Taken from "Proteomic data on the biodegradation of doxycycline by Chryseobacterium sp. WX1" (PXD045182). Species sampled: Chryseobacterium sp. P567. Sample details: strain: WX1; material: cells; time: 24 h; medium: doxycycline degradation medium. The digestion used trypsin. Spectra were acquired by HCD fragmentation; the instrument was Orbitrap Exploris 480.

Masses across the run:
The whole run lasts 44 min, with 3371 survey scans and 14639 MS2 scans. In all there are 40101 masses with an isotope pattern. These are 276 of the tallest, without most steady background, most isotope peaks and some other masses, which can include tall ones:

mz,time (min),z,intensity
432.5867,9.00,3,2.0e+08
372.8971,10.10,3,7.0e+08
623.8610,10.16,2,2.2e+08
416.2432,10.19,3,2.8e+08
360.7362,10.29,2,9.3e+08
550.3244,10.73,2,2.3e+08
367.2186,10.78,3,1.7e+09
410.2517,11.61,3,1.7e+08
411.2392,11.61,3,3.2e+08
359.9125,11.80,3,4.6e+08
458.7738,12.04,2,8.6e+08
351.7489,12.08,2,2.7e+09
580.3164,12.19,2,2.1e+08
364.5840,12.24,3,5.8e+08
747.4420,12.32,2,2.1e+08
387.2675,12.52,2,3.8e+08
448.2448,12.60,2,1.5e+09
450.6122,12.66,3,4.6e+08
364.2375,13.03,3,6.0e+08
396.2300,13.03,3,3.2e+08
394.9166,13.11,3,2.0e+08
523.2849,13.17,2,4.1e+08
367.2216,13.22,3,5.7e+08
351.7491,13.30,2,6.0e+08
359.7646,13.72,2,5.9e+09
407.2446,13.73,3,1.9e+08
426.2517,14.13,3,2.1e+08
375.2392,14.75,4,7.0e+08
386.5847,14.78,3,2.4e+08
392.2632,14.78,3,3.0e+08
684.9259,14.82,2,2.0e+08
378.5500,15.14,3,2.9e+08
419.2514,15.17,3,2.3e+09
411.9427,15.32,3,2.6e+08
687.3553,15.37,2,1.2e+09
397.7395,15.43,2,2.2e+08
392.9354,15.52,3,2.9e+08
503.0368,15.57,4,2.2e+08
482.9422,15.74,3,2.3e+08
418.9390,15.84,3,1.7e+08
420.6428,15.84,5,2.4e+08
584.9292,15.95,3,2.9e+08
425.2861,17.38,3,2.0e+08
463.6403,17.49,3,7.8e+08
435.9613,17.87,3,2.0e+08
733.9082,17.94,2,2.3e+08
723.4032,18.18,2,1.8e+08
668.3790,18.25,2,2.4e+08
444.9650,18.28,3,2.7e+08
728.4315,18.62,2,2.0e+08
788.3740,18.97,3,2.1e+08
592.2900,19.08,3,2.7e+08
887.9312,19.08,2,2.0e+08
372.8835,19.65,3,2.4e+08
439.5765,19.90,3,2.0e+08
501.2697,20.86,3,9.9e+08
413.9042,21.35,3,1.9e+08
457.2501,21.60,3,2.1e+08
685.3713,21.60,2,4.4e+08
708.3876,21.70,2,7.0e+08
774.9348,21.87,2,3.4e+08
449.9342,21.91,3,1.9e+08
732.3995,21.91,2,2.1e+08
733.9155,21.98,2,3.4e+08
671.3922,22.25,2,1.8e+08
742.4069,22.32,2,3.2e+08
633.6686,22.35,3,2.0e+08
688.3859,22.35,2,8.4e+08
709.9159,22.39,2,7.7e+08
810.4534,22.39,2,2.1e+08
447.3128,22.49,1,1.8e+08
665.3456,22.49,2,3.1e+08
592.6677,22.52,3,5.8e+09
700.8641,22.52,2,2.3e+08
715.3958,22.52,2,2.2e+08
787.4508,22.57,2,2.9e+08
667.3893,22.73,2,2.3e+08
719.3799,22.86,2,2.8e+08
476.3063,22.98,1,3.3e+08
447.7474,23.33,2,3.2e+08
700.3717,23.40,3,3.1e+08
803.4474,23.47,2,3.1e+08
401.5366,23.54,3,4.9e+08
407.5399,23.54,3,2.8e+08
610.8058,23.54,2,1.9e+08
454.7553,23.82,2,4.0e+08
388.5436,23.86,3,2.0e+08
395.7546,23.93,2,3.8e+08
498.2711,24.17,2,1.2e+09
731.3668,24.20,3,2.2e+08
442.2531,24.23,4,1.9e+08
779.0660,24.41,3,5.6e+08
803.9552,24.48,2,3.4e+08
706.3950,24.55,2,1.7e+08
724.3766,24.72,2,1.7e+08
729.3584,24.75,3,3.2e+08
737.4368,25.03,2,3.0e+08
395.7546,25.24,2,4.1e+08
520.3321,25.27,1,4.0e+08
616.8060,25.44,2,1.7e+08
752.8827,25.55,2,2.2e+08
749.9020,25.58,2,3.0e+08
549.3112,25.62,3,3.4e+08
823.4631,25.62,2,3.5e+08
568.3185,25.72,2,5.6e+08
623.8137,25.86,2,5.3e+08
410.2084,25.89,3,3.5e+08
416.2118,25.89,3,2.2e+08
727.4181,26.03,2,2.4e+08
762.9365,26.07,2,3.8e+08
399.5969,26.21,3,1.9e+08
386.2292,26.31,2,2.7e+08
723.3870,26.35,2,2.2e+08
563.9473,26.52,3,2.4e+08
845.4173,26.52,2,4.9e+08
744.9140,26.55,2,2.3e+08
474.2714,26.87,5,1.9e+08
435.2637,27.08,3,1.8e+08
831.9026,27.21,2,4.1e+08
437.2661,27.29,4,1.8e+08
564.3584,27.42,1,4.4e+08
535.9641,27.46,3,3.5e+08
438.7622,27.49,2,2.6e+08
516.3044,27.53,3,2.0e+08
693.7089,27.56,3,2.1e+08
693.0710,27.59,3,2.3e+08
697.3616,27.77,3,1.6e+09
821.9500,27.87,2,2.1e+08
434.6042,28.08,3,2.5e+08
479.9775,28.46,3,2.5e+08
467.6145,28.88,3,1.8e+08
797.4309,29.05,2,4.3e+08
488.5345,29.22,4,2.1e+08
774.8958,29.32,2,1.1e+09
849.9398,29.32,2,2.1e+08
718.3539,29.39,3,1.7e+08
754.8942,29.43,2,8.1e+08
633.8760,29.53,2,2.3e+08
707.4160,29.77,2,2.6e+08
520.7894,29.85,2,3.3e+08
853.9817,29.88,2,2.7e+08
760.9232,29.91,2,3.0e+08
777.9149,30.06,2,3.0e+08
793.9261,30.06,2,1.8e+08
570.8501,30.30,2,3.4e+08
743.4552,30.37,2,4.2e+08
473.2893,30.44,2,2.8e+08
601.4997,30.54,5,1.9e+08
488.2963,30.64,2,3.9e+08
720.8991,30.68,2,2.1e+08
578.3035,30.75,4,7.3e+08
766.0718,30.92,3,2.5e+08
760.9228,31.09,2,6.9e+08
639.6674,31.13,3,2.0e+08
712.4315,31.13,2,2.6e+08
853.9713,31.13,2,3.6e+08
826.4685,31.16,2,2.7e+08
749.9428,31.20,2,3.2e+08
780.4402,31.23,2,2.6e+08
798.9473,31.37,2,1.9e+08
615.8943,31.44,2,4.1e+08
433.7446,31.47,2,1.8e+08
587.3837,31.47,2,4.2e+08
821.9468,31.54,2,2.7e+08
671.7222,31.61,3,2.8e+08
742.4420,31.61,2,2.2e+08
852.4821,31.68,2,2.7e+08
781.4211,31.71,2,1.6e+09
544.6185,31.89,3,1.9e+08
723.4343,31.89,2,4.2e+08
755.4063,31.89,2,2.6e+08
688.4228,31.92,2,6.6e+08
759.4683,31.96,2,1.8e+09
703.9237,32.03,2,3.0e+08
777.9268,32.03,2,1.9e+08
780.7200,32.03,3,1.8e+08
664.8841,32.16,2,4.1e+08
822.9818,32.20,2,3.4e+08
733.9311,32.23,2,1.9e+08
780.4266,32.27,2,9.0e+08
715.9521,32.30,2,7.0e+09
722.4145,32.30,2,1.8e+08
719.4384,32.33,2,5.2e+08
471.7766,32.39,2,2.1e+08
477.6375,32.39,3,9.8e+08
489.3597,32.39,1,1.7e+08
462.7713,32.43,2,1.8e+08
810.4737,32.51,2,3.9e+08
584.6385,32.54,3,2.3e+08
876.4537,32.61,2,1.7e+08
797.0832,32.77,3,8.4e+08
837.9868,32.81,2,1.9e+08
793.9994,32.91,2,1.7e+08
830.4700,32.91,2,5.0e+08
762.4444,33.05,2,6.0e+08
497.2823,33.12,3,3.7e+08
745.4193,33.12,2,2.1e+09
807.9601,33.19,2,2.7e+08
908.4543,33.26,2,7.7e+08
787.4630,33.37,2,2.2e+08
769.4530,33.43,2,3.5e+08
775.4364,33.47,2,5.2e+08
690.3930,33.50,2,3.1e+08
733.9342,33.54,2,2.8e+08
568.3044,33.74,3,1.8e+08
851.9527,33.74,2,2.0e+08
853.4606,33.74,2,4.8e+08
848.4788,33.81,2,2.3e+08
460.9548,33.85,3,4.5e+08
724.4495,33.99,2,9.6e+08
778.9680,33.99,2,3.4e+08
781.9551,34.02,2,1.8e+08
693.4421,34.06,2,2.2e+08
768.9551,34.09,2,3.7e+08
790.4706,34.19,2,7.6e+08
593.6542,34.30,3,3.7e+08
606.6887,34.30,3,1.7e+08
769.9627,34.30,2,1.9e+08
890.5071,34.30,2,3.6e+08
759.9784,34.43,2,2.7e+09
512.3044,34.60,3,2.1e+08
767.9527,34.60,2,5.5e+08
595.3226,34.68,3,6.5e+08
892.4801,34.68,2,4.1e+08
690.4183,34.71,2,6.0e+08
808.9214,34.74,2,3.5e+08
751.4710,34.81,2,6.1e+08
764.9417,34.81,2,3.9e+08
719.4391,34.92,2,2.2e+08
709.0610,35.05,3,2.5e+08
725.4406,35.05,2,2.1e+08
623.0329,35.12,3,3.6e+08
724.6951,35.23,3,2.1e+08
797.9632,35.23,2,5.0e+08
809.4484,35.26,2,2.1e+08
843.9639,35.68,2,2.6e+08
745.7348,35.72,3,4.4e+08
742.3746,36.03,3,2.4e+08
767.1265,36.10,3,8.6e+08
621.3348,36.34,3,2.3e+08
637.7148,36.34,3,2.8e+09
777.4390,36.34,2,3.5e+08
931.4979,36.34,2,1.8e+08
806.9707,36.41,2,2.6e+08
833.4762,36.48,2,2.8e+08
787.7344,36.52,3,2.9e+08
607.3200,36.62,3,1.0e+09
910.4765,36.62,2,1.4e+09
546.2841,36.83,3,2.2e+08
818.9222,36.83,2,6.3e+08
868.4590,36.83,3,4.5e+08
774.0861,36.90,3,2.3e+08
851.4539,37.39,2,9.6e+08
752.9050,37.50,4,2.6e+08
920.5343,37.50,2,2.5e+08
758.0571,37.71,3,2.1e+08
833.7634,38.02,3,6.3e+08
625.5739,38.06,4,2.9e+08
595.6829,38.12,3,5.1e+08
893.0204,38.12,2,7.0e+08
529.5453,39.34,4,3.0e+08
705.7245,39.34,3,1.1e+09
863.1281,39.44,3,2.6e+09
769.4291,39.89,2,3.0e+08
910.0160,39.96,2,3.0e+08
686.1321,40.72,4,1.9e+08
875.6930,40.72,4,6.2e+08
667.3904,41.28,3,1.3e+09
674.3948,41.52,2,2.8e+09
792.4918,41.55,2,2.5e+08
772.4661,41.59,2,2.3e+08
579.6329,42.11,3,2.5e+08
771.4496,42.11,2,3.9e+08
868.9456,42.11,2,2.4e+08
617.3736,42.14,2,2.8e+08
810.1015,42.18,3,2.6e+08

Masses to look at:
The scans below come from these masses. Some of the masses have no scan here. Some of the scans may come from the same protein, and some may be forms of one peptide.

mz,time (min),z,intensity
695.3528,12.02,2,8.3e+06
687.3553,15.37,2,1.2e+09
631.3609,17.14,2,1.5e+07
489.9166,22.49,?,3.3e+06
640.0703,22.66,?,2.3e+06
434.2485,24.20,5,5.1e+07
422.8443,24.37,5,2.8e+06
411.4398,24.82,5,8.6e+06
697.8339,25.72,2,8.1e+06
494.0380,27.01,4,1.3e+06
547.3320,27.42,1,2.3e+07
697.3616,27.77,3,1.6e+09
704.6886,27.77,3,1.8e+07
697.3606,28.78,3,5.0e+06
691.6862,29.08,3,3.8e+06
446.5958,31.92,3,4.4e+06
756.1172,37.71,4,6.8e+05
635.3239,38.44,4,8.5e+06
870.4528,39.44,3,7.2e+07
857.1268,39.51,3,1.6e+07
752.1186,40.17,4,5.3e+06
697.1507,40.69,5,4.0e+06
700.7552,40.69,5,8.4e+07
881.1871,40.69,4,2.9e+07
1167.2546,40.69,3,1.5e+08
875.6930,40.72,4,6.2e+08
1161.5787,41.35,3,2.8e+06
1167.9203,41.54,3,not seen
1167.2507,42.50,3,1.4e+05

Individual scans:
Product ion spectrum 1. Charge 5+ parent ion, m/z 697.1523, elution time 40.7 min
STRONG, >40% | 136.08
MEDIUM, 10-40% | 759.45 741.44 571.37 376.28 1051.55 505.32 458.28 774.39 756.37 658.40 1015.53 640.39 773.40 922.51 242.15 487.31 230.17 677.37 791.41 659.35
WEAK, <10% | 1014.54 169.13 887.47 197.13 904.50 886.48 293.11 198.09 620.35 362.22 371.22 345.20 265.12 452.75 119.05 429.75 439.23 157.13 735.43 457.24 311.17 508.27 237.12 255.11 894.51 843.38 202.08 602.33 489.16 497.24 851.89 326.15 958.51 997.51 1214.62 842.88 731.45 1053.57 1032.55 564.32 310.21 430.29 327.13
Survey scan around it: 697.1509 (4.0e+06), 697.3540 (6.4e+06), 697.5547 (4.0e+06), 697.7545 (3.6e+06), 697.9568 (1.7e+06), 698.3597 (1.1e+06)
Labelled peaks: -
Putative IDs: unassigned

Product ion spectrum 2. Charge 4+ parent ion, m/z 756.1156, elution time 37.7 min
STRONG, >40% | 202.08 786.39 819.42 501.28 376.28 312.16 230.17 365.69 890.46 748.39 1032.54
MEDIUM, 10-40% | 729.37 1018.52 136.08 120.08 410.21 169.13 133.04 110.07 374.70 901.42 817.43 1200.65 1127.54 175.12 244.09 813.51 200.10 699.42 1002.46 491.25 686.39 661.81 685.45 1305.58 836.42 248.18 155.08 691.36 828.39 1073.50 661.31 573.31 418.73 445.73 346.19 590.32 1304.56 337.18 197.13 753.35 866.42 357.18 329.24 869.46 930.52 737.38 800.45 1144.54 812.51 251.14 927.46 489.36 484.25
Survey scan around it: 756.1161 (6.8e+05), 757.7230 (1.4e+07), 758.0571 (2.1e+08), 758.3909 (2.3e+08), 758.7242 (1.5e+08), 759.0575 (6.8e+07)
Labelled peaks: 133.04 = immonium C(cam), 175.12 = y1, 200.10 = int. GAA, 230.17 = cleaved tag, 244.09 = int. DGA, 251.14 = y4++, 357.18 = int. DGAI, 484.25 = y4-NH3, 491.25 = b2, 501.28 = y4, 590.32 = b3, 691.36 = b4, 729.37 = y6, 748.39 = b5, 786.39 = y7, 819.42 = b6, 890.46 = b7, 901.42 = y8, 1002.46 = y9, 1018.52 = b8, 1073.50 = y10, 1144.54 = y11, 1304.56 = y12, 1305.58 = y12 isotope
Putative IDs:
#1 [TMT6plex]-NM[Oxidation]VTGAAQMDGAILVC[Carbamidomethyl]AATDGPMPQTR (99%)
Source protein: Elongation factor Tu (tuf, A0A411DI46, Chryseobacterium indologenes)
Likely also present: [TMT6plex]-M[Oxidation]DFNLSEEQLMIQQAAR, charge 3, m/z 757.04; its peaks: 573.31 = y5, 686.39 = y6, 753.35 = b4, 817.43 = y7, 866.42 = b5, 930.52 = y8

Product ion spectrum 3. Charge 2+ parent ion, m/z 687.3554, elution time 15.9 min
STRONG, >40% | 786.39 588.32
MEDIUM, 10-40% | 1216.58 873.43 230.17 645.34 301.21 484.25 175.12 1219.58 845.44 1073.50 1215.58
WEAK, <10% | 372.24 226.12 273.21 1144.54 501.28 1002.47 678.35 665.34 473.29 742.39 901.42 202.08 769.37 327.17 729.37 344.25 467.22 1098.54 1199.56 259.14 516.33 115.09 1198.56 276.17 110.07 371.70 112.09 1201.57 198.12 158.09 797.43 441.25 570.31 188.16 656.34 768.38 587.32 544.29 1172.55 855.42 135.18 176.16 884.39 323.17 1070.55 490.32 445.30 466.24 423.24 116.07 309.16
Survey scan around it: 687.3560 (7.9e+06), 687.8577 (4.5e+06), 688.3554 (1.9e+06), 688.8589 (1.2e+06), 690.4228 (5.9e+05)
Compared with scan 2, this peptide measures about 1647.74 Da lighter. Shared peaks include scan 2's y1, y4, y6, y7, y8, y9 and y10.
Labelled peaks: 112.09 = immonium R-NH3, 158.09 = y1-NH3, 175.12 = y1, 198.12 = int. PQ-CO, 226.12 = int. PQ, 230.17 = cleaved tag, 259.14 = y2-NH3, 273.21 = a1, 276.17 = y2, 301.21 = b1, 309.16 = int. PQT-H2O, 327.17 = int. PQT, 344.25 = a2, 372.24 = b2, 445.30 = a3, 473.29 = b3, 484.25 = y4-NH3, 501.28 = y4, 570.31 = b4-H2O, 588.32 = b4, 645.34 = b5, 678.35 = p-H2O++, 729.37 = y6, 742.39 = b6, 768.38 = y7-H2O, 769.37 = y7-NH3, 786.39 = y7, 845.44 = a7, 855.42 = b7-H2O, 873.43 = b7, 884.39 = y8-NH3, 901.42 = y8, 1002.47 = y9, 1070.55 = a9, 1073.50 = y10, 1098.54 = b9
Putative IDs:
#1 [TMT6plex]-AATDGPMPQTR (99%)
Source protein: Elongation factor Tu (tuf, A0A411DI46, Chryseobacterium indologenes)

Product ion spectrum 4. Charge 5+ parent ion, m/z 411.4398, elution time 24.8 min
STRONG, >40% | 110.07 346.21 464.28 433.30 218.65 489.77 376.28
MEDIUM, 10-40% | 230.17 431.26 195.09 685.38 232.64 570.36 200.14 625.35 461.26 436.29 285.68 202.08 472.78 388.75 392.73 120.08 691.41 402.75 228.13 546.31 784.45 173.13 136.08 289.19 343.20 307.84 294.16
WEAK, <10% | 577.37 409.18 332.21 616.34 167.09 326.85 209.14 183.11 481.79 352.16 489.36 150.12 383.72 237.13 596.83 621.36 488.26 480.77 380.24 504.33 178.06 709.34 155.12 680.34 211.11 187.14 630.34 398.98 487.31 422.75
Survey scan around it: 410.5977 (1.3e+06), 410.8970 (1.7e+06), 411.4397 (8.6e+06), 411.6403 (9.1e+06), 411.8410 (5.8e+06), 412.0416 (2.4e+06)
Labelled peaks: 110.07 = immonium H, 167.09 = int. GH-CO, 195.09 = int. GH, 200.14 = int. LN-CO, 209.14 = int. HV-CO, 228.13 = int. LN, 230.17 = cleaved tag, 232.64 = b2++, 237.13 = int. HV, 285.68 = y3++, 289.19 = b3++, 294.16 = int. GHV, 307.84 = y6+++, 326.85 = y7+++, 343.20 = y4++, 346.21 = b4++, 352.16 = int. HVD, 376.28 = y1, 383.72 = y5-H2O++, 392.73 = y5++, 402.75 = b5++, 409.18 = int. GHVD, 422.75 = b6-NH3++, 431.26 = b6++, 433.30 = y2, 436.29 = a2, 461.26 = y6++, 464.28 = b2, 472.78 = b7-H2O++, 480.77 = y7-H2O++, 481.79 = b7++, 489.77 = y7++, 546.31 = y8++, 570.36 = y3, 577.37 = b3, 596.83 = y9++, 616.34 = y10-H2O++, 625.35 = y10++, 685.38 = y4, 691.41 = b4, 784.45 = y5
Putative IDs:
#1 [TMT6plex]-PHLNIGTIGHVDHGK[TMT6plex] (99%)
Source protein: Elongation factor Tu (tuf, A0A411DI46, Chryseobacterium indologenes)

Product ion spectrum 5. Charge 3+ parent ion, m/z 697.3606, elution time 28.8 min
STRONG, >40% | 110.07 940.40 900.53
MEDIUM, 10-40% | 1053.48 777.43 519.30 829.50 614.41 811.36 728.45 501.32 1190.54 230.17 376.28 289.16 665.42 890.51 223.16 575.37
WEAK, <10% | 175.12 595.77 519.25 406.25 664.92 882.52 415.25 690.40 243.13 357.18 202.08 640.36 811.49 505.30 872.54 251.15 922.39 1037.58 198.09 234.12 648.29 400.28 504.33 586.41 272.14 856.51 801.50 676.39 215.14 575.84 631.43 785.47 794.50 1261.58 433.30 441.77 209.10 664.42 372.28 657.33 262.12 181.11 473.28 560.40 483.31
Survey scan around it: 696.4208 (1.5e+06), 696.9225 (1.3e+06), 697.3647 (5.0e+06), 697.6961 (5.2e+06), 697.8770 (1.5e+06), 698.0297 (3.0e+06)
Labelled peaks: 110.07 = immonium H, 175.12 = y1, 181.11 = int. AH-CO, 209.10 = int. AH, 215.14 = int. IT, 223.16 = int. HI-CO, 230.17 = cleaved tag, 243.13 = int. IE, 251.15 = int. HI, 272.14 = y2-NH3, 289.16 = y2, 372.28 = a2, 400.28 = b2, 483.31 = b3-H2O, 501.32 = b3, 519.25 = y4, 519.30 = b8++, 575.84 = b9++, 586.41 = a4, 595.77 = y9++, 614.41 = b4, 640.36 = b10++, 648.29 = y5, 728.45 = b5, 801.50 = a6, 811.36 = y6, 811.49 = b6-H2O, 829.50 = b6, 872.54 = a7, 882.52 = b7-H2O, 900.53 = b7, 922.39 = y7-H2O, 940.40 = y7, 1037.58 = b8, 1053.48 = y8, 1190.54 = y9, 1261.58 = y10
Putative IDs:
#1 [TMT6plex]-GITINTAHIEYETENR (99%)
Source protein: Elongation factor Tu (tuf, A0A411DI46, Chryseobacterium indologenes)

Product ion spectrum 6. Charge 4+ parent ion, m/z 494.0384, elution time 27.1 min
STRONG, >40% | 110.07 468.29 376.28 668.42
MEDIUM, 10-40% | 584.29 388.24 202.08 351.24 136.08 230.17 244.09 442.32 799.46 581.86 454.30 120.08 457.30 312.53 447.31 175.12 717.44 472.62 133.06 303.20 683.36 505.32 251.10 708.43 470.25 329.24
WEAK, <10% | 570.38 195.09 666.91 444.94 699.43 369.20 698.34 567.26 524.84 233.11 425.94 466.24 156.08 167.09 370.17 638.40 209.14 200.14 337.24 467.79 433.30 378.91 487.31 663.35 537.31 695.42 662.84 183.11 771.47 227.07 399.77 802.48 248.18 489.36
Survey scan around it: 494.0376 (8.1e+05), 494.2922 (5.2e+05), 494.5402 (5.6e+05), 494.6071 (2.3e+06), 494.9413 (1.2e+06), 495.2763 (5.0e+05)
Labelled peaks: 110.07 = immonium H, 230.17 = cleaved tag, 233.11 = y2, 312.53 = b4+++, 351.24 = b2++, 370.17 = y3, 388.24 = b6+++, 399.77 = b3++, 425.94 = b7+++, 444.94 = b8+++, 468.29 = b4++, 524.84 = b5++, 581.86 = b6++, 638.40 = b7++, 666.91 = b8++, 698.34 = y7, 708.43 = b9-H2O++, 717.44 = b9++, 802.48 = b11++
Putative IDs:
#1 [TMT6plex]-NK[TMT6plex]PHLNIGTIGHVD (99%)
Source protein: Elongation factor Tu (tuf, A0A411DI46, Chryseobacterium indologenes)

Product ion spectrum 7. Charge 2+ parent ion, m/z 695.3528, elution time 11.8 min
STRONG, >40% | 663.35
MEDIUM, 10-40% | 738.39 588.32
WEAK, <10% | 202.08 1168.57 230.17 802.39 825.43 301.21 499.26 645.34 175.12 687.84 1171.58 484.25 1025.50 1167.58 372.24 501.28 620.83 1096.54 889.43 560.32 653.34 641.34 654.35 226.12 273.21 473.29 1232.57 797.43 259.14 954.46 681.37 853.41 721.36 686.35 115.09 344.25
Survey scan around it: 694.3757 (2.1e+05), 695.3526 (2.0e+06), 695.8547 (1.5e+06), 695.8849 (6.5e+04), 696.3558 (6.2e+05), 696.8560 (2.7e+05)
Against scan 3, this peptide measures about 15.99 Da heavier. The peaks in common include scan 3's b1, b2, b3, b4, b5, y1 and y4. Shifted by that mass: that scan's b7 to 889.43, y7 to 802.39.
Labelled peaks: 175.12 = y1, 230.17 = cleaved tag, 259.14 = y2-NH3, 273.21 = a1, 301.21 = b1, 344.25 = a2, 372.24 = b2, 473.29 = b3, 484.25 = y4-NH3, 501.28 = y4, 560.32 = a4, 588.32 = b4, 645.34 = b5, 663.35 = p-CH4SO++, 681.37 = y6-CH4SO, 686.35 = p-H2O++, 738.39 = y7-CH4SO, 802.39 = y7, 825.43 = b7-CH4SO, 853.41 = y8-CH4SO, 889.43 = b7, 954.46 = y9-CH4SO, 1025.50 = y10-CH4SO, 1096.54 = b9-H2O
Putative IDs:
#1 [TMT6plex]-AATDGPM[Oxidation]PQTR (99%)
Source protein: Elongation factor Tu (tuf, A0A411DI46, Chryseobacterium indologenes)

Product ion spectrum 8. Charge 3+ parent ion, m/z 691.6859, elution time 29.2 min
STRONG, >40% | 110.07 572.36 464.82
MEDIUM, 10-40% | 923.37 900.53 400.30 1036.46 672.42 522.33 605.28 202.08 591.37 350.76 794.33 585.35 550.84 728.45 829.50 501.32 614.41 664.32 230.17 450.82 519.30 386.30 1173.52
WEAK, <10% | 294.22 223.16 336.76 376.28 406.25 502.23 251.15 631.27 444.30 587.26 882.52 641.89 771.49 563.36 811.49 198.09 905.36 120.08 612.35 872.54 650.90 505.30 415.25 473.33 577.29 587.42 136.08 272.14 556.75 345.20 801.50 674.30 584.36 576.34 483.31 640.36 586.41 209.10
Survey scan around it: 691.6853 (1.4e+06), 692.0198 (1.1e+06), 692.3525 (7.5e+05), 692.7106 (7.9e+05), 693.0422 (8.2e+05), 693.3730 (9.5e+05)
Compared with scan 5, the neutral mass is about 17.02 Da lighter. Shared peaks include scan 5's b3, b4, b5, b6, b7, b8++ and b10++. Shifted by that mass: that scan's y2 to 272.14, y4 to 502.23, y5 to 631.27, y6 to 794.33, y7 to 923.37.
Labelled peaks: 110.07 = immonium H, 136.08 = immonium Y, 209.10 = int. AH, 223.16 = int. HI-CO, 230.17 = cleaved tag, 251.15 = int. HI, 272.14 = y2, 473.33 = a3, 483.31 = b3-H2O, 501.32 = b3, 502.23 = y4, 519.30 = b8++, 586.41 = a4, 587.26 = y9++, 614.41 = b4, 631.27 = y5, 640.36 = b10++, 728.45 = b5, 794.33 = y6, 801.50 = a6, 811.49 = b6-H2O, 829.50 = b6, 872.54 = a7, 882.52 = b7-H2O, 900.53 = b7, 905.36 = y7-H2O, 923.37 = y7, 1036.46 = y8, 1173.52 = y9
Putative IDs:
#1 [TMT6plex]-GITINTAHIEYETEN[Ammonia-loss]R (70%)
Source protein: Elongation factor Tu (tuf, A0A411DI46, Chryseobacterium indologenes), if the peptide is right

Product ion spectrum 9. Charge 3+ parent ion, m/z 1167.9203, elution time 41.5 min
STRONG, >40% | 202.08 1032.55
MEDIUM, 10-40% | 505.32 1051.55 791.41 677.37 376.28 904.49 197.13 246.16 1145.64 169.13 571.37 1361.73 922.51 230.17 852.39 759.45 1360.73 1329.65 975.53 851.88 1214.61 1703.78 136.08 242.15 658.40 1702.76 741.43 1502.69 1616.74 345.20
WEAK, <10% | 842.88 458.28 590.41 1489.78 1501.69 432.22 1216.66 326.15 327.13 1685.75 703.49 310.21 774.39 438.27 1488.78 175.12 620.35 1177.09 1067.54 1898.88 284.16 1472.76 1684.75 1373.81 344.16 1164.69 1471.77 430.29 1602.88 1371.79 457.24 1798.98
Labelled peaks: 136.08 = immonium Y, 169.13 = int. PV-CO, 197.13 = int. PV, 230.17 = cleaved tag, 242.15 = int. IQ, 284.16 = int. SPV, 310.21 = int. PVI, 344.16 = int. QGSA, 345.20 = b1, 376.28 = y1, 430.29 = a2, 438.27 = int. PVIQ, 458.28 = b2, 505.32 = y2, 571.37 = b3, 620.35 = y3, 658.40 = b4, 677.37 = y4, 741.43 = b5-H2O, 759.45 = b5, 774.39 = y5-NH3, 791.41 = y5, 904.49 = y6, 922.51 = b6, 975.53 = y7, 1032.55 = y8, 1051.55 = b7, 1145.64 = y9, 1214.61 = b8, 1216.66 = y10, 1329.65 = b9, 1360.73 = y12, 1361.73 = y12 isotope, 1471.77 = y13-NH3, 1472.76 = y13-NH3 isotope, 1488.78 = y13, 1489.78 = y13 isotope, 1501.69 = b11, 1502.69 = b11 isotope, 1684.75 = b13-H2O, 1685.75 = b13-H2O isotope, 1702.76 = b13, 1703.78 = b13 isotope, 1898.88 = b15
Putative IDs:
#1 [TMT6plex]-DLLSTYEYDGDNSPVIQGSALGALNGDEK[TMT6plex] isolated at M+2 (98%)
Source protein: Elongation factor Tu (tuf, A0A411DI46, Chryseobacterium indologenes)

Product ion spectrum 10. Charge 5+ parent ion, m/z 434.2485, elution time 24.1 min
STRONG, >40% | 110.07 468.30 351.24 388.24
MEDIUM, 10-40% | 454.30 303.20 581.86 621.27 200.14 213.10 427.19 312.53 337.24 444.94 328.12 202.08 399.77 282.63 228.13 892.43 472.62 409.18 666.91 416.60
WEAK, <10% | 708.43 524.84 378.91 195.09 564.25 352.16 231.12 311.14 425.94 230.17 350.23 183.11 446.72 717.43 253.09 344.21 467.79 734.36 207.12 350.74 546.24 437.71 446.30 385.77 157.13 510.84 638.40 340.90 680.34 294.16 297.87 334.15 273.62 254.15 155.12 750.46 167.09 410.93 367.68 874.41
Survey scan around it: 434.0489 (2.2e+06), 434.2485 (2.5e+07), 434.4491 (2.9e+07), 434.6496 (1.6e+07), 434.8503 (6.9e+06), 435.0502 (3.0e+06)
Compared with scan 6, this peptide measures about 194.08 Da heavier. Recurring here: scan 6's b5++, b6++, b6+++, b7++, b7+++, b8++, b8+++ and b9++. Shifted by that mass: that scan's y2 to 427.19 (y4 here), y3 to 564.25 (y5 here), y7 to 892.43 (y9 here).
Labelled peaks: 110.07 = immonium H, 195.09 = y2-H2O, 200.14 = int. LN-CO, 213.10 = y2, 228.13 = int. LN, 230.17 = cleaved tag, 253.09 = int. DH, 273.62 = y5-H2O++, 282.63 = y5++, 294.16 = y14^5, 311.14 = y6++, 312.53 = b4+++, 328.12 = y3, 344.21 = b1, 350.23 = b5+++, 351.24 = b2++, 352.16 = int. HVD, 367.68 = y7++, 388.24 = b6+++, 399.77 = b3++, 409.18 = y4-H2O, 425.94 = b7+++, 427.19 = y4, 437.71 = y9-H2O++, 444.94 = b8+++, 446.72 = y9++, 468.30 = b4++, 524.84 = b5++, 546.24 = y5-H2O, 564.25 = y5, 581.86 = b6++, 621.27 = y6, 638.40 = b7++, 666.91 = b8++, 708.43 = b9-H2O++, 717.43 = b9++, 734.36 = y7, 874.41 = y9-H2O, 892.43 = y9
Putative IDs:
#1 [TMT6plex]-NK[TMT6plex]PHLNIGTIGHVDHG (99%)
Source protein: Elongation factor Tu (tuf, A0A411DI46, Chryseobacterium indologenes)

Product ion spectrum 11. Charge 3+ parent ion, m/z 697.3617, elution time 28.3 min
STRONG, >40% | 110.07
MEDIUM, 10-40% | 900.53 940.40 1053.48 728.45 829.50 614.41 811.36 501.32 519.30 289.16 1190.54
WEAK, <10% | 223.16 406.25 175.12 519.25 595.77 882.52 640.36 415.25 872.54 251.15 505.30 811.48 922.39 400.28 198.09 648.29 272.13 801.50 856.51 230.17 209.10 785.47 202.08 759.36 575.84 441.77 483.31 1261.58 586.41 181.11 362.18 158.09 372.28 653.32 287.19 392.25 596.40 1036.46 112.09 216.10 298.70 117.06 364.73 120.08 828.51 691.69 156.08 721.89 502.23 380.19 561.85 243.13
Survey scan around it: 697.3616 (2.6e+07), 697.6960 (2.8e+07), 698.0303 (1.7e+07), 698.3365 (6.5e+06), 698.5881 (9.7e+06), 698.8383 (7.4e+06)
The same precursor as scan 5. Shared peaks include scan 5's y4, y5, y6, y7, y8, y9, y9++ and y10.
Labelled peaks: 110.07 = immonium H, 112.09 = immonium R-NH3, 158.09 = y1-NH3, 175.12 = y1, 181.11 = int. AH-CO, 198.09 = int. NT-H2O, 209.10 = int. AH, 216.10 = int. NT, 223.16 = int. HI-CO, 230.17 = cleaved tag, 243.13 = int. IE, 251.15 = int. HI, 272.13 = y2-NH3, 287.19 = b1, 289.16 = y2, 362.18 = int. HIE-H2O, 372.28 = a2, 380.19 = int. HIE, 400.28 = b2, 483.31 = b3-H2O, 501.32 = b3, 502.23 = y4-NH3, 519.25 = y4, 519.30 = b8++, 575.84 = b9++, 586.41 = a4, 595.77 = y9++, 596.40 = b4-H2O, 614.41 = b4, 640.36 = b10++, 648.29 = y5, 691.69 = p-NH3+++, 721.89 = b11++, 728.45 = b5, 801.50 = a6, 811.36 = y6, 811.48 = b6-H2O, 829.50 = b6, 872.54 = a7, 882.52 = b7-H2O, 900.53 = b7, 922.39 = y7-H2O, 940.40 = y7, 1036.46 = y8-NH3, 1053.48 = y8, 1190.54 = y9, 1261.58 = y10
Putative IDs:
#1 [TMT6plex]-GITINTAHIEYETENR (99%)
Source protein: Elongation factor Tu (tuf, A0A411DI46, Chryseobacterium indologenes)

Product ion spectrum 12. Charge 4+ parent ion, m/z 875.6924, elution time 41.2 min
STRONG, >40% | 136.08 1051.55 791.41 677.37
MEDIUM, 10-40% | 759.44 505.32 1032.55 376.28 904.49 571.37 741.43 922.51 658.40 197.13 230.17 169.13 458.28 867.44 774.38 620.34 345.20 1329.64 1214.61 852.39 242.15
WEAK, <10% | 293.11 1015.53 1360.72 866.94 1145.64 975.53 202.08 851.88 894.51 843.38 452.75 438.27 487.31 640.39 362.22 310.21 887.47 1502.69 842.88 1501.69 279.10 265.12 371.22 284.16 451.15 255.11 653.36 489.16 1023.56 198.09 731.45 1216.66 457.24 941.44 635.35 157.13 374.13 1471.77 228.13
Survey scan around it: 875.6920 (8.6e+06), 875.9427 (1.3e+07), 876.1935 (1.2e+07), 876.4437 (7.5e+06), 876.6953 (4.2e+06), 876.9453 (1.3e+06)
Labelled peaks: 136.08 = immonium Y, 169.13 = int. PV-CO, 197.13 = int. PV, 202.08 = int. NS, 228.13 = int. LN, 230.17 = cleaved tag, 242.15 = int. IQ, 265.12 = int. TY, 279.10 = int. YD, 284.16 = int. SPV, 293.11 = int. YE, 310.21 = int. PVI, 345.20 = b1, 374.13 = int. GDNS, 376.28 = y1, 438.27 = int. PVIQ, 451.15 = int. YDGD, 452.75 = y6++, 458.28 = b2, 487.31 = y2-H2O, 505.32 = y2, 571.37 = b3, 620.34 = y3, 640.39 = b4-H2O, 658.40 = b4, 677.37 = y4, 731.45 = a5, 741.43 = b5-H2O, 759.44 = b5, 774.38 = y5-NH3, 791.41 = y5, 887.47 = y6-NH3, 894.51 = a6, 904.49 = y6, 922.51 = b6, 975.53 = y7, 1015.53 = y8-NH3, 1023.56 = a7, 1032.55 = y8, 1051.55 = b7, 1145.64 = y9, 1214.61 = b8, 1216.66 = y10, 1329.64 = b9, 1360.72 = y12, 1471.77 = y13-NH3, 1501.69 = b11, 1502.69 = b11 isotope
Putative IDs:
#1 [TMT6plex]-DLLSTYEYDGDNSPVIQGSALGALNGDEK[TMT6plex] (99%)
Source protein: Elongation factor Tu (tuf, A0A411DI46, Chryseobacterium indologenes)

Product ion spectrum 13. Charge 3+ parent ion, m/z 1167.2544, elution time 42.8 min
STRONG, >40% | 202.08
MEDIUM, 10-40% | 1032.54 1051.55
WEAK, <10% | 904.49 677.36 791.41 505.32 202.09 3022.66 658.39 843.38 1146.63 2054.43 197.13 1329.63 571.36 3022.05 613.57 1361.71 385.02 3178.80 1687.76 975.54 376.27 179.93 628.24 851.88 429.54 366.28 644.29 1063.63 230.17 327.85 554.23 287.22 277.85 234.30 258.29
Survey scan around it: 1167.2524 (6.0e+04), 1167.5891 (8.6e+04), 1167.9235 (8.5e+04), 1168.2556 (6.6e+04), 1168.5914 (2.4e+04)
The same neutral mass as scan 12, at another charge, but 2 min later. Recurring here: scan 12's b9, y1, y2, y4, y5, y6, y7 and y8.
Labelled peaks: 230.17 = cleaved tag, 376.27 = y1, 505.32 = y2, 571.36 = b3, 658.39 = b4, 677.36 = y4, 791.41 = y5, 904.49 = y6, 975.54 = y7, 1032.54 = y8, 1051.55 = b7, 1329.63 = b9
Putative IDs:
#1 [TMT6plex]-DLLSTYEYDGDNSPVIQGSALGALNGDEK[TMT6plex] (90%)
Source protein: Elongation factor Tu (tuf, A0A411DI46, Chryseobacterium indologenes)

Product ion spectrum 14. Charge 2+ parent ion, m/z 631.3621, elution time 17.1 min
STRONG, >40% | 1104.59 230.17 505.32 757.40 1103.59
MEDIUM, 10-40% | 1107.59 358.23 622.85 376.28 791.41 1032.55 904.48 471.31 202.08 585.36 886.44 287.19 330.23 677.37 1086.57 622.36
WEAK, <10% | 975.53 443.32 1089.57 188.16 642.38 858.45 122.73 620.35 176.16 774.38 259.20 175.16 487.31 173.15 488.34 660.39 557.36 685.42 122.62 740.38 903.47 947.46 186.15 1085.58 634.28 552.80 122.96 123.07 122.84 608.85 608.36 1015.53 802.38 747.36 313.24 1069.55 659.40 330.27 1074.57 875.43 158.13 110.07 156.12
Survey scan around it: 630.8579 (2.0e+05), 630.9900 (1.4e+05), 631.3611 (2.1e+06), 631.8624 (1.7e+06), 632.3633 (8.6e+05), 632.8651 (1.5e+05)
Compared with scan 12, this peptide measures about 2238.03 Da lighter. The peaks in common include that scan's y1, y2, y3, y4, y5 and y7.
Labelled peaks: 230.17 = cleaved tag, 259.20 = a1, 287.19 = b1, 330.23 = a2, 358.23 = b2, 376.28 = y1, 443.32 = a3, 471.31 = b3, 487.31 = y2-H2O, 505.32 = y2, 557.36 = a4, 585.36 = b4, 620.35 = y3, 622.36 = p-H2O++, 622.85 = p-NH3++, 642.38 = b5, 677.37 = y4, 740.38 = b6-NH3, 757.40 = b6, 774.38 = y5-NH3, 791.41 = y5, 858.45 = a7, 886.44 = b7, 975.53 = y7
Putative IDs:
#1 [TMT6plex]-GALNGDEK[TMT6plex] (99%)
Source protein: Elongation factor Tu (tuf, A0A411DI46, Chryseobacterium indologenes)

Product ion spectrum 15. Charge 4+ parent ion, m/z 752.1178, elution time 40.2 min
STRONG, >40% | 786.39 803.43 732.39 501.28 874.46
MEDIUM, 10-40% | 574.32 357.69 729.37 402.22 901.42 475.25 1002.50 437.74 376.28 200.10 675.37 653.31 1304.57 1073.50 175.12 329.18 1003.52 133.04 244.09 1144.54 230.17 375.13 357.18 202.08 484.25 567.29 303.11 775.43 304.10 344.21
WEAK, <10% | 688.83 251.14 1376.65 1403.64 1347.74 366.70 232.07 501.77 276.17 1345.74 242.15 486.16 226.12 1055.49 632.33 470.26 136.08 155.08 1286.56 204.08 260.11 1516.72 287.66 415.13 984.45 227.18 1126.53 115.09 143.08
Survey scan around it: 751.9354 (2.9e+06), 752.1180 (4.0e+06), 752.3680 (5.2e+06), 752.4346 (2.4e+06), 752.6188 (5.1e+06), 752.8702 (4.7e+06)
Against scan 2, the neutral mass is about 15.99 Da lighter. Shared peaks include that scan's y4, y4++, y6, y7, y8, y10, y11 and y12. Moved by the same mass: scan 2's b2 to 475.25, b3 to 574.32, b4 to 675.37, b5 to 732.39, b6 to 803.43.
Labelled peaks: 115.09 = int. AA-CO, 133.04 = immonium C(cam), 143.08 = int. AA, 155.08 = int. GP, 175.12 = y1, 200.10 = int. AQ, 204.08 = int. C[Carbamidomethyl]A-CO, 226.12 = int. PQ, 227.18 = int. IL, 230.17 = cleaved tag, 232.07 = int. C[Carbamidomethyl]A, 242.15 = int. GAI, 244.09 = int. DGA, 251.14 = y4++, 260.11 = int. QM, 276.17 = y2, 303.11 = int. C[Carbamidomethyl]AA, 304.10 = int. MDG, 329.18 = int. VTGA, 344.21 = b1, 357.18 = int. DGAI, 375.13 = int. QMD, 475.25 = b2, 484.25 = y4-NH3, 501.28 = y4, 574.32 = b3, 675.37 = b4, 729.37 = y6, 732.39 = b5, 775.43 = a6, 786.39 = y7, 803.43 = b6, 874.46 = b7, 901.42 = y8, 984.45 = y9-H2O, 1055.49 = y10-H2O, 1073.50 = y10, 1126.53 = y11-H2O, 1144.54 = y11, 1286.56 = y12-H2O, 1304.57 = y12, 1376.65 = b12, 1403.64 = y13, 1516.72 = y14
Putative IDs:
#1 [TMT6plex]-NMVTGAAQMDGAILVC[Carbamidomethyl]AATDGPMPQTR (99%)
Source protein: Elongation factor Tu (tuf, A0A411DI46, Chryseobacterium indologenes)

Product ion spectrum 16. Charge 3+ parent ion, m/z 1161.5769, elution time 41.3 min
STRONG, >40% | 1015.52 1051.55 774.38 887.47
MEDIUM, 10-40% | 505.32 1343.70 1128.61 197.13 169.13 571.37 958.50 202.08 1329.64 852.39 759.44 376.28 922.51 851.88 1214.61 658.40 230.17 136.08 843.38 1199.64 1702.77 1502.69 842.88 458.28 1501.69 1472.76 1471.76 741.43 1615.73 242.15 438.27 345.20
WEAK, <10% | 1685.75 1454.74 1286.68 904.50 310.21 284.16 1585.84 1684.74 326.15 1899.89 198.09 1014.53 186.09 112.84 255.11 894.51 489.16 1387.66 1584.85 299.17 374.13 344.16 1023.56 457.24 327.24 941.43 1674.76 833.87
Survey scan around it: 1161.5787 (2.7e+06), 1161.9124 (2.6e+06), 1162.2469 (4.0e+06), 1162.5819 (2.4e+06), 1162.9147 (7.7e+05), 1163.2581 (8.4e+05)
Compared with scan 12, the neutral mass is about 17.03 Da lighter. Shared peaks include that scan's b5, b6, b7, b8, b9, b11, y1 and y2. Shifted by that mass: scan 12's y5 to 774.38, y6 to 887.47, y7 to 958.50, y8 to 1015.52, y9 to 1128.61.
Labelled peaks: 136.08 = immonium Y, 169.13 = int. PV-CO, 186.09 = int. QG, 197.13 = int. PV, 230.17 = cleaved tag, 242.15 = int. IQ, 284.16 = int. SPV, 299.17 = int. IQG, 310.21 = int. PVI, 344.16 = int. QGSA, 345.20 = b1, 374.13 = int. GDNS, 376.28 = y1, 438.27 = int. PVIQ, 458.28 = b2, 505.32 = y2, 571.37 = b3, 658.40 = b4, 741.43 = b5-H2O, 759.44 = b5, 774.38 = y5, 887.47 = y6, 894.51 = a6, 904.50 = b6-H2O, 922.51 = b6, 958.50 = y7, 1015.52 = y8, 1023.56 = a7, 1051.55 = b7, 1128.61 = y9, 1199.64 = y10, 1214.61 = b8, 1286.68 = y11, 1329.64 = b9, 1343.70 = y12, 1454.74 = y13-NH3, 1471.76 = y13, 1472.76 = y13 isotope, 1501.69 = b11, 1502.69 = b11 isotope, 1584.85 = y14, 1585.84 = y14 isotope, 1615.73 = b12, 1674.76 = a13, 1684.74 = b13-H2O, 1685.75 = b13-H2O isotope, 1702.77 = b13
Putative IDs:
#1 [TMT6plex]-DLLSTYEYDGDNSPVIQGSALGALN[Ammonia-loss]GDEK[TMT6plex] (70%)
Source protein: Elongation factor Tu (tuf, A0A411DI46, Chryseobacterium indologenes), if the peptide is right

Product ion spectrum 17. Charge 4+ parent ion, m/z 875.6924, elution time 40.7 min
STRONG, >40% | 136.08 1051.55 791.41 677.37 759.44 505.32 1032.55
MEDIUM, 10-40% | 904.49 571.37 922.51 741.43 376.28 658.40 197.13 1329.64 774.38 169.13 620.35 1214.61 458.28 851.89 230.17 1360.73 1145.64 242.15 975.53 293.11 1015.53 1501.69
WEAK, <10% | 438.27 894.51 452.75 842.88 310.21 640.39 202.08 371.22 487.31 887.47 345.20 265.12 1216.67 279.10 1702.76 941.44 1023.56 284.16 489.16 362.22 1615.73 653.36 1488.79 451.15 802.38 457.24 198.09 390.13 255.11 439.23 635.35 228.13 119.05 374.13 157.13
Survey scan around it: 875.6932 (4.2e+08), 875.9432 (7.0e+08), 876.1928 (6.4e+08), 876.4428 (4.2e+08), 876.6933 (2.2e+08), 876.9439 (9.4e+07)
Same precursor as scan 12. The peaks in common include scan 12's y5, y6, y6++, y7, y8, y9, y10 and y12.
Labelled peaks: 136.08 = immonium Y, 169.13 = int. PV-CO, 197.13 = int. PV, 202.08 = int. NS, 228.13 = int. LN, 230.17 = cleaved tag, 242.15 = int. IQ, 265.12 = int. TY, 279.10 = int. YD, 284.16 = int. SPV, 293.11 = int. YE, 310.21 = int. PVI, 345.20 = b1, 374.13 = int. GDNS, 376.28 = y1, 438.27 = int. PVIQ, 451.15 = int. YDGD, 452.75 = y6++, 458.28 = b2, 487.31 = y2-H2O, 505.32 = y2, 571.37 = b3, 620.35 = y3, 640.39 = b4-H2O, 658.40 = b4, 677.37 = y4, 741.43 = b5-H2O, 759.44 = b5, 774.38 = y5-NH3, 791.41 = y5, 887.47 = y6-NH3, 894.51 = a6, 904.49 = y6, 922.51 = b6, 975.53 = y7, 1015.53 = y8-NH3, 1023.56 = a7, 1032.55 = y8, 1051.55 = b7, 1145.64 = y9, 1214.61 = b8, 1216.67 = y10, 1329.64 = b9, 1360.73 = y12, 1488.79 = y13, 1501.69 = b11, 1615.73 = b12, 1702.76 = b13
Putative IDs:
#1 [TMT6plex]-DLLSTYEYDGDNSPVIQGSALGALNGDEK[TMT6plex] (99%)
Source protein: Elongation factor Tu (tuf, A0A411DI46, Chryseobacterium indologenes)

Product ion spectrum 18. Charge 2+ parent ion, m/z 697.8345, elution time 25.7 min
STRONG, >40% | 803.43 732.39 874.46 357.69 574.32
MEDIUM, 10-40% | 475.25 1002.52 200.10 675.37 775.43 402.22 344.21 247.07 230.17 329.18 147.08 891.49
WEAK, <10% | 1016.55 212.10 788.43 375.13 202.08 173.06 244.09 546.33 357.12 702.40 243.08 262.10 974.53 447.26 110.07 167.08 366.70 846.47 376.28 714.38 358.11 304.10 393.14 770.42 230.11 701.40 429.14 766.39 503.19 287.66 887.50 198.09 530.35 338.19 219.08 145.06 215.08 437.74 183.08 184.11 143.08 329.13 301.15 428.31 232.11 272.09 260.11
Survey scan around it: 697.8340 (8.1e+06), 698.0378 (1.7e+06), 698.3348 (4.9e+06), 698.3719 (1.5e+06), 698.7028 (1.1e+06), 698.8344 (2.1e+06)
Compared with scan 15, the neutral mass is about 1610.79 Da lighter. Recurring here: that scan's b1, b2, b3, b4, b5, b6 and b7.
Labelled peaks: 143.08 = int. AA, 145.06 = int. DG-CO, 147.08 = y2, 173.06 = int. DG, 200.10 = int. AQ, 212.10 = int. TGA-H2O, 219.08 = int. MD-CO, 230.11 = int. TGA, 230.17 = cleaved tag, 232.11 = int. QM-CO, 244.09 = y3-H2O, 247.07 = int. MD, 260.11 = int. QM, 262.10 = y3, 301.15 = int. TGAA, 304.10 = int. MDG, 329.18 = int. VTGA, 344.21 = b1, 375.13 = y4-H2O, 393.14 = y4, 447.26 = a2, 475.25 = b2, 503.19 = y5-H2O, 546.33 = a3, 574.32 = b3, 675.37 = b4, 714.38 = b5-H2O, 732.39 = b5, 775.43 = a6, 803.43 = b6, 846.47 = a7, 874.46 = b7, 974.53 = a8, 1002.52 = b8
Putative IDs:
#1 [TMT6plex]-NMVTGAAQMDGA (99%)
Source protein: Elongation factor Tu (tuf, A0A411DI46, Chryseobacterium indologenes)

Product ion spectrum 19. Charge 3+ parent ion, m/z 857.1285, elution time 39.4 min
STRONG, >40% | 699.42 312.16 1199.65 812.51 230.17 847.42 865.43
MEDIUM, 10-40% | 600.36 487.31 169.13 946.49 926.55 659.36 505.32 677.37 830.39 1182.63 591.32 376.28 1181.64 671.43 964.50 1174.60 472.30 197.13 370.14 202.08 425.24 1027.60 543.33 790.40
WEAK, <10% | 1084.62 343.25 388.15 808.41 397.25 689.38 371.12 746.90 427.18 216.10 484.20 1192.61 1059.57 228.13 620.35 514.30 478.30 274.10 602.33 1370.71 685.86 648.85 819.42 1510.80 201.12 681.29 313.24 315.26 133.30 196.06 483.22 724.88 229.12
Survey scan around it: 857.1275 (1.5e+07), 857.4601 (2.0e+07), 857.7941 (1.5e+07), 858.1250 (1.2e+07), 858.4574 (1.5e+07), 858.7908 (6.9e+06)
Labelled peaks: -
Putative IDs: unidentified

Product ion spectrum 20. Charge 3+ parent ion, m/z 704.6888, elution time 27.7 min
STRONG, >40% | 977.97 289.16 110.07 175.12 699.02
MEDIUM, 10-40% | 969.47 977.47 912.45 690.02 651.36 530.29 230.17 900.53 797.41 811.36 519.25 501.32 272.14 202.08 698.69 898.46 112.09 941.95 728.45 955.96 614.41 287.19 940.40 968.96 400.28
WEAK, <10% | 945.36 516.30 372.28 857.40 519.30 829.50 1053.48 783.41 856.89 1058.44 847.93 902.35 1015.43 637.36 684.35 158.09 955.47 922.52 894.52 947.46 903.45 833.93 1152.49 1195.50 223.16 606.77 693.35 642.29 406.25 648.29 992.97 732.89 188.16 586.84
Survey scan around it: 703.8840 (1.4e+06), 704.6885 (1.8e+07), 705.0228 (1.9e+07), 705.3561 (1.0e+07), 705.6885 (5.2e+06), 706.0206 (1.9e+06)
Labelled peaks: -
Putative IDs: unassigned

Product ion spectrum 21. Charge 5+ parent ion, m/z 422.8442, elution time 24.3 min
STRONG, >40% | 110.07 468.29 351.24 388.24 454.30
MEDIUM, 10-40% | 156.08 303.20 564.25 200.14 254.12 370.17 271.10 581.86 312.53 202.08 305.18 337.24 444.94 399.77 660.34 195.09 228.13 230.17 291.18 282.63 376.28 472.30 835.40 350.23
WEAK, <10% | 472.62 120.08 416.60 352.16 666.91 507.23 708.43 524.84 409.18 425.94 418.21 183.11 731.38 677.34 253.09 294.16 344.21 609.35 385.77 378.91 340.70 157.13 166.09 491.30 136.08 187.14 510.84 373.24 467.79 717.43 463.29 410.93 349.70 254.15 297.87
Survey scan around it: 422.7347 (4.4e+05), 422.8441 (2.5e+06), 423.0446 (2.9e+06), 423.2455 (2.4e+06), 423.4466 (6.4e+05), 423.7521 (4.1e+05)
Against scan 10, the neutral mass is about 57.02 Da lighter. The peaks in common include scan 10's b5++, b5+++, b6++, b6+++, b7+++, b8++, b8+++ and b9++. Moved by the same mass, divided by the ion's charge: scan 10's y2 to 156.08 (y1 here), y3 to 271.10 (y2 here), y4 to 370.17 (y3 here), y5 to 507.23 (y4 here), y5++ to 254.12 (y4++ here).
Labelled peaks: 110.07 = immonium H, 156.08 = y1, 195.09 = int. GH, 200.14 = int. LN-CO, 228.13 = int. LN, 230.17 = cleaved tag, 253.09 = y2-H2O, 254.12 = y4++, 271.10 = y2, 282.63 = y5++, 294.16 = int. GHV, 312.53 = b4+++, 344.21 = b1, 350.23 = b5+++, 351.24 = b2++, 352.16 = y3-H2O, 370.17 = y3, 388.24 = b6+++, 399.77 = b3++, 418.21 = y8++, 425.94 = b7+++, 444.94 = b8+++, 468.29 = b4++, 507.23 = y4, 524.84 = b5++, 564.25 = y5, 581.86 = b6++, 666.91 = b8++, 677.34 = y6, 708.43 = b9-H2O++, 717.43 = b9++, 835.40 = y8
Putative IDs:
#1 [TMT6plex]-NK[TMT6plex]PHLNIGTIGHVDH (99%)
Source protein: Elongation factor Tu (tuf, A0A411DI46, Chryseobacterium indologenes)

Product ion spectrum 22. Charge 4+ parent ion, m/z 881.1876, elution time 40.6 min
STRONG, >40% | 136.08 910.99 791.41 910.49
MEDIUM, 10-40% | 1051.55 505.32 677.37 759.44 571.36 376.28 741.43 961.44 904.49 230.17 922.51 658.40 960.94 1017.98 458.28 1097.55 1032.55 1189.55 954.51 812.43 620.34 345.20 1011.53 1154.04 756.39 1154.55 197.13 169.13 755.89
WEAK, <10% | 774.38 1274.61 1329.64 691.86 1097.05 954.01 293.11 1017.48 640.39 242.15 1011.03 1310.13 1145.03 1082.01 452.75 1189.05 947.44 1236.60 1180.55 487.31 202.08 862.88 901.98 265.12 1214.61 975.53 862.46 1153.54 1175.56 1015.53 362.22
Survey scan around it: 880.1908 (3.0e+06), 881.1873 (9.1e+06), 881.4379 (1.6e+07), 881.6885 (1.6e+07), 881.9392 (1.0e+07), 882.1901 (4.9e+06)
Labelled peaks: -
Putative IDs: not identified

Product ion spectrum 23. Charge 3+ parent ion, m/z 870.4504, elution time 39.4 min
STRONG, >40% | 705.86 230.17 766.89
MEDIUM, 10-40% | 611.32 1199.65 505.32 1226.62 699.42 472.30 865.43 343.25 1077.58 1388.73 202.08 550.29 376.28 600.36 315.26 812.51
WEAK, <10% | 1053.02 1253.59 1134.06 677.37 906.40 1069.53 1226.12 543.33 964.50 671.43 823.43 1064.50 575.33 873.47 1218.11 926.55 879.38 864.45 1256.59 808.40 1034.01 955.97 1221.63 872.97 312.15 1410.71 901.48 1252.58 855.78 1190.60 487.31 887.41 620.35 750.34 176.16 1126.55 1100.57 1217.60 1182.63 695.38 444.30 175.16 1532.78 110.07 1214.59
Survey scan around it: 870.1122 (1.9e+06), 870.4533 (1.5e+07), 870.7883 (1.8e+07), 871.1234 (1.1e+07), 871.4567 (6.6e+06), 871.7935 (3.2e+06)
Labelled peaks: 230.17 = cleaved tag, 312.15 = int. DPV, 315.26 = a1, 343.25 = b1, 376.28 = y1, 444.30 = a2, 472.30 = b2, 487.31 = y2-H2O, 505.32 = y2, 543.33 = b3, 600.36 = b4, 620.35 = y3, 671.43 = a5, 677.37 = y4, 699.42 = b5, 705.86 = y11++, 808.40 = y5, 812.51 = b6, 864.45 = p-H2O+++, 865.43 = y6, 926.55 = b7, 955.97 = y16++, 964.50 = y7, 1034.01 = y18++, 1069.53 = y19++, 1077.58 = y8, 1134.06 = y20++, 1199.65 = b10, 1214.59 = y9, 1410.71 = y11, 1532.78 = b13
Putative IDs:
#1 [TMT6plex]-IEAGVINTGDPVDIVGMGDEK[TMT6plex] with a sodium ion in place of a proton (+21.982 Da) (unlocalised) (90%)
Source protein: Elongation factor Tu (tuf, A0A411DI46, Chryseobacterium indologenes)

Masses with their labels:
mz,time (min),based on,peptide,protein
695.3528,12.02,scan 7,[TMT6plex]-AATDGPM[Oxidation]PQTR,tuf
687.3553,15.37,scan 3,[TMT6plex]-AATDGPMPQTR,tuf
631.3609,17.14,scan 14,[TMT6plex]-GALNGDEK[TMT6plex],tuf
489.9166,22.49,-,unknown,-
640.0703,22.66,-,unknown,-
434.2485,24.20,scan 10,[TMT6plex]-NK[TMT6plex]PHLNIGTIGHVDHG,tuf
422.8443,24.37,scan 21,[TMT6plex]-NK[TMT6plex]PHLNIGTIGHVDH,tuf
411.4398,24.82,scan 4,[TMT6plex]-PHLNIGTIGHVDHGK[TMT6plex],tuf
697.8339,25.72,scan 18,[TMT6plex]-NMVTGAAQMDGA,tuf
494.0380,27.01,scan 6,[TMT6plex]-NK[TMT6plex]PHLNIGTIGHVD,tuf
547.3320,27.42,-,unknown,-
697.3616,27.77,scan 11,[TMT6plex]-GITINTAHIEYETENR,tuf
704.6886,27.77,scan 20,unknown,-
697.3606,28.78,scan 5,[TMT6plex]-GITINTAHIEYETENR,tuf
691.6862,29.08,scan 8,[TMT6plex]-GITINTAHIEYETEN[Ammonia-loss]R (uncertain),"tuf, if the peptide is right"
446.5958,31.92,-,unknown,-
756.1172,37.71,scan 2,[TMT6plex]-NM[Oxidation]VTGAAQMDGAILVC[Carbamidomethyl]AATDGPMPQTR,tuf
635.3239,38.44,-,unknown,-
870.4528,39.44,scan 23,[TMT6plex]-IEAGVINTGDPVDIVGMGDEK[TMT6plex] with a sodium ion in place of a proton (+21.982 Da); the site is not settled,tuf
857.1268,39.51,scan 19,unknown,-
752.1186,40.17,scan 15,[TMT6plex]-NMVTGAAQMDGAILVC[Carbamidomethyl]AATDGPMPQTR,tuf
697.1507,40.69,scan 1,unknown,-
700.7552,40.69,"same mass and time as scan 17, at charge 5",[TMT6plex]-DLLSTYEYDGDNSPVIQGSALGALNGDEK[TMT6plex],tuf
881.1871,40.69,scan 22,unknown,-
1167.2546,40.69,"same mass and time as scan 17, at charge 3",[TMT6plex]-DLLSTYEYDGDNSPVIQGSALGALNGDEK[TMT6plex],tuf
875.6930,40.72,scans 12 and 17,[TMT6plex]-DLLSTYEYDGDNSPVIQGSALGALNGDEK[TMT6plex],tuf
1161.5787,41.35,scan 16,[TMT6plex]-DLLSTYEYDGDNSPVIQGSALGALN[Ammonia-loss]GDEK[TMT6plex] (uncertain),"tuf, if the peptide is right"
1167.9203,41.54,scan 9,[TMT6plex]-DLLSTYEYDGDNSPVIQGSALGALNGDEK[TMT6plex] isolated at M+2,tuf
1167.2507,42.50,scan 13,[TMT6plex]-DLLSTYEYDGDNSPVIQGSALGALNGDEK[TMT6plex],tuf

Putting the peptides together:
- Scans 2, 3, 4, 5, 6, 7, 9, 10, 11, 12, 13, 14, 15, 17, 18, 21 and 23: 11 peptides of Elongation factor Tu (tuf, A0A411DI46, Chryseobacterium indologenes). These scans cover residues 9-25, 60-75, 91-117, 156-184 and 232-252 of its 395 residues. Scans 8 and 16 may belong here too.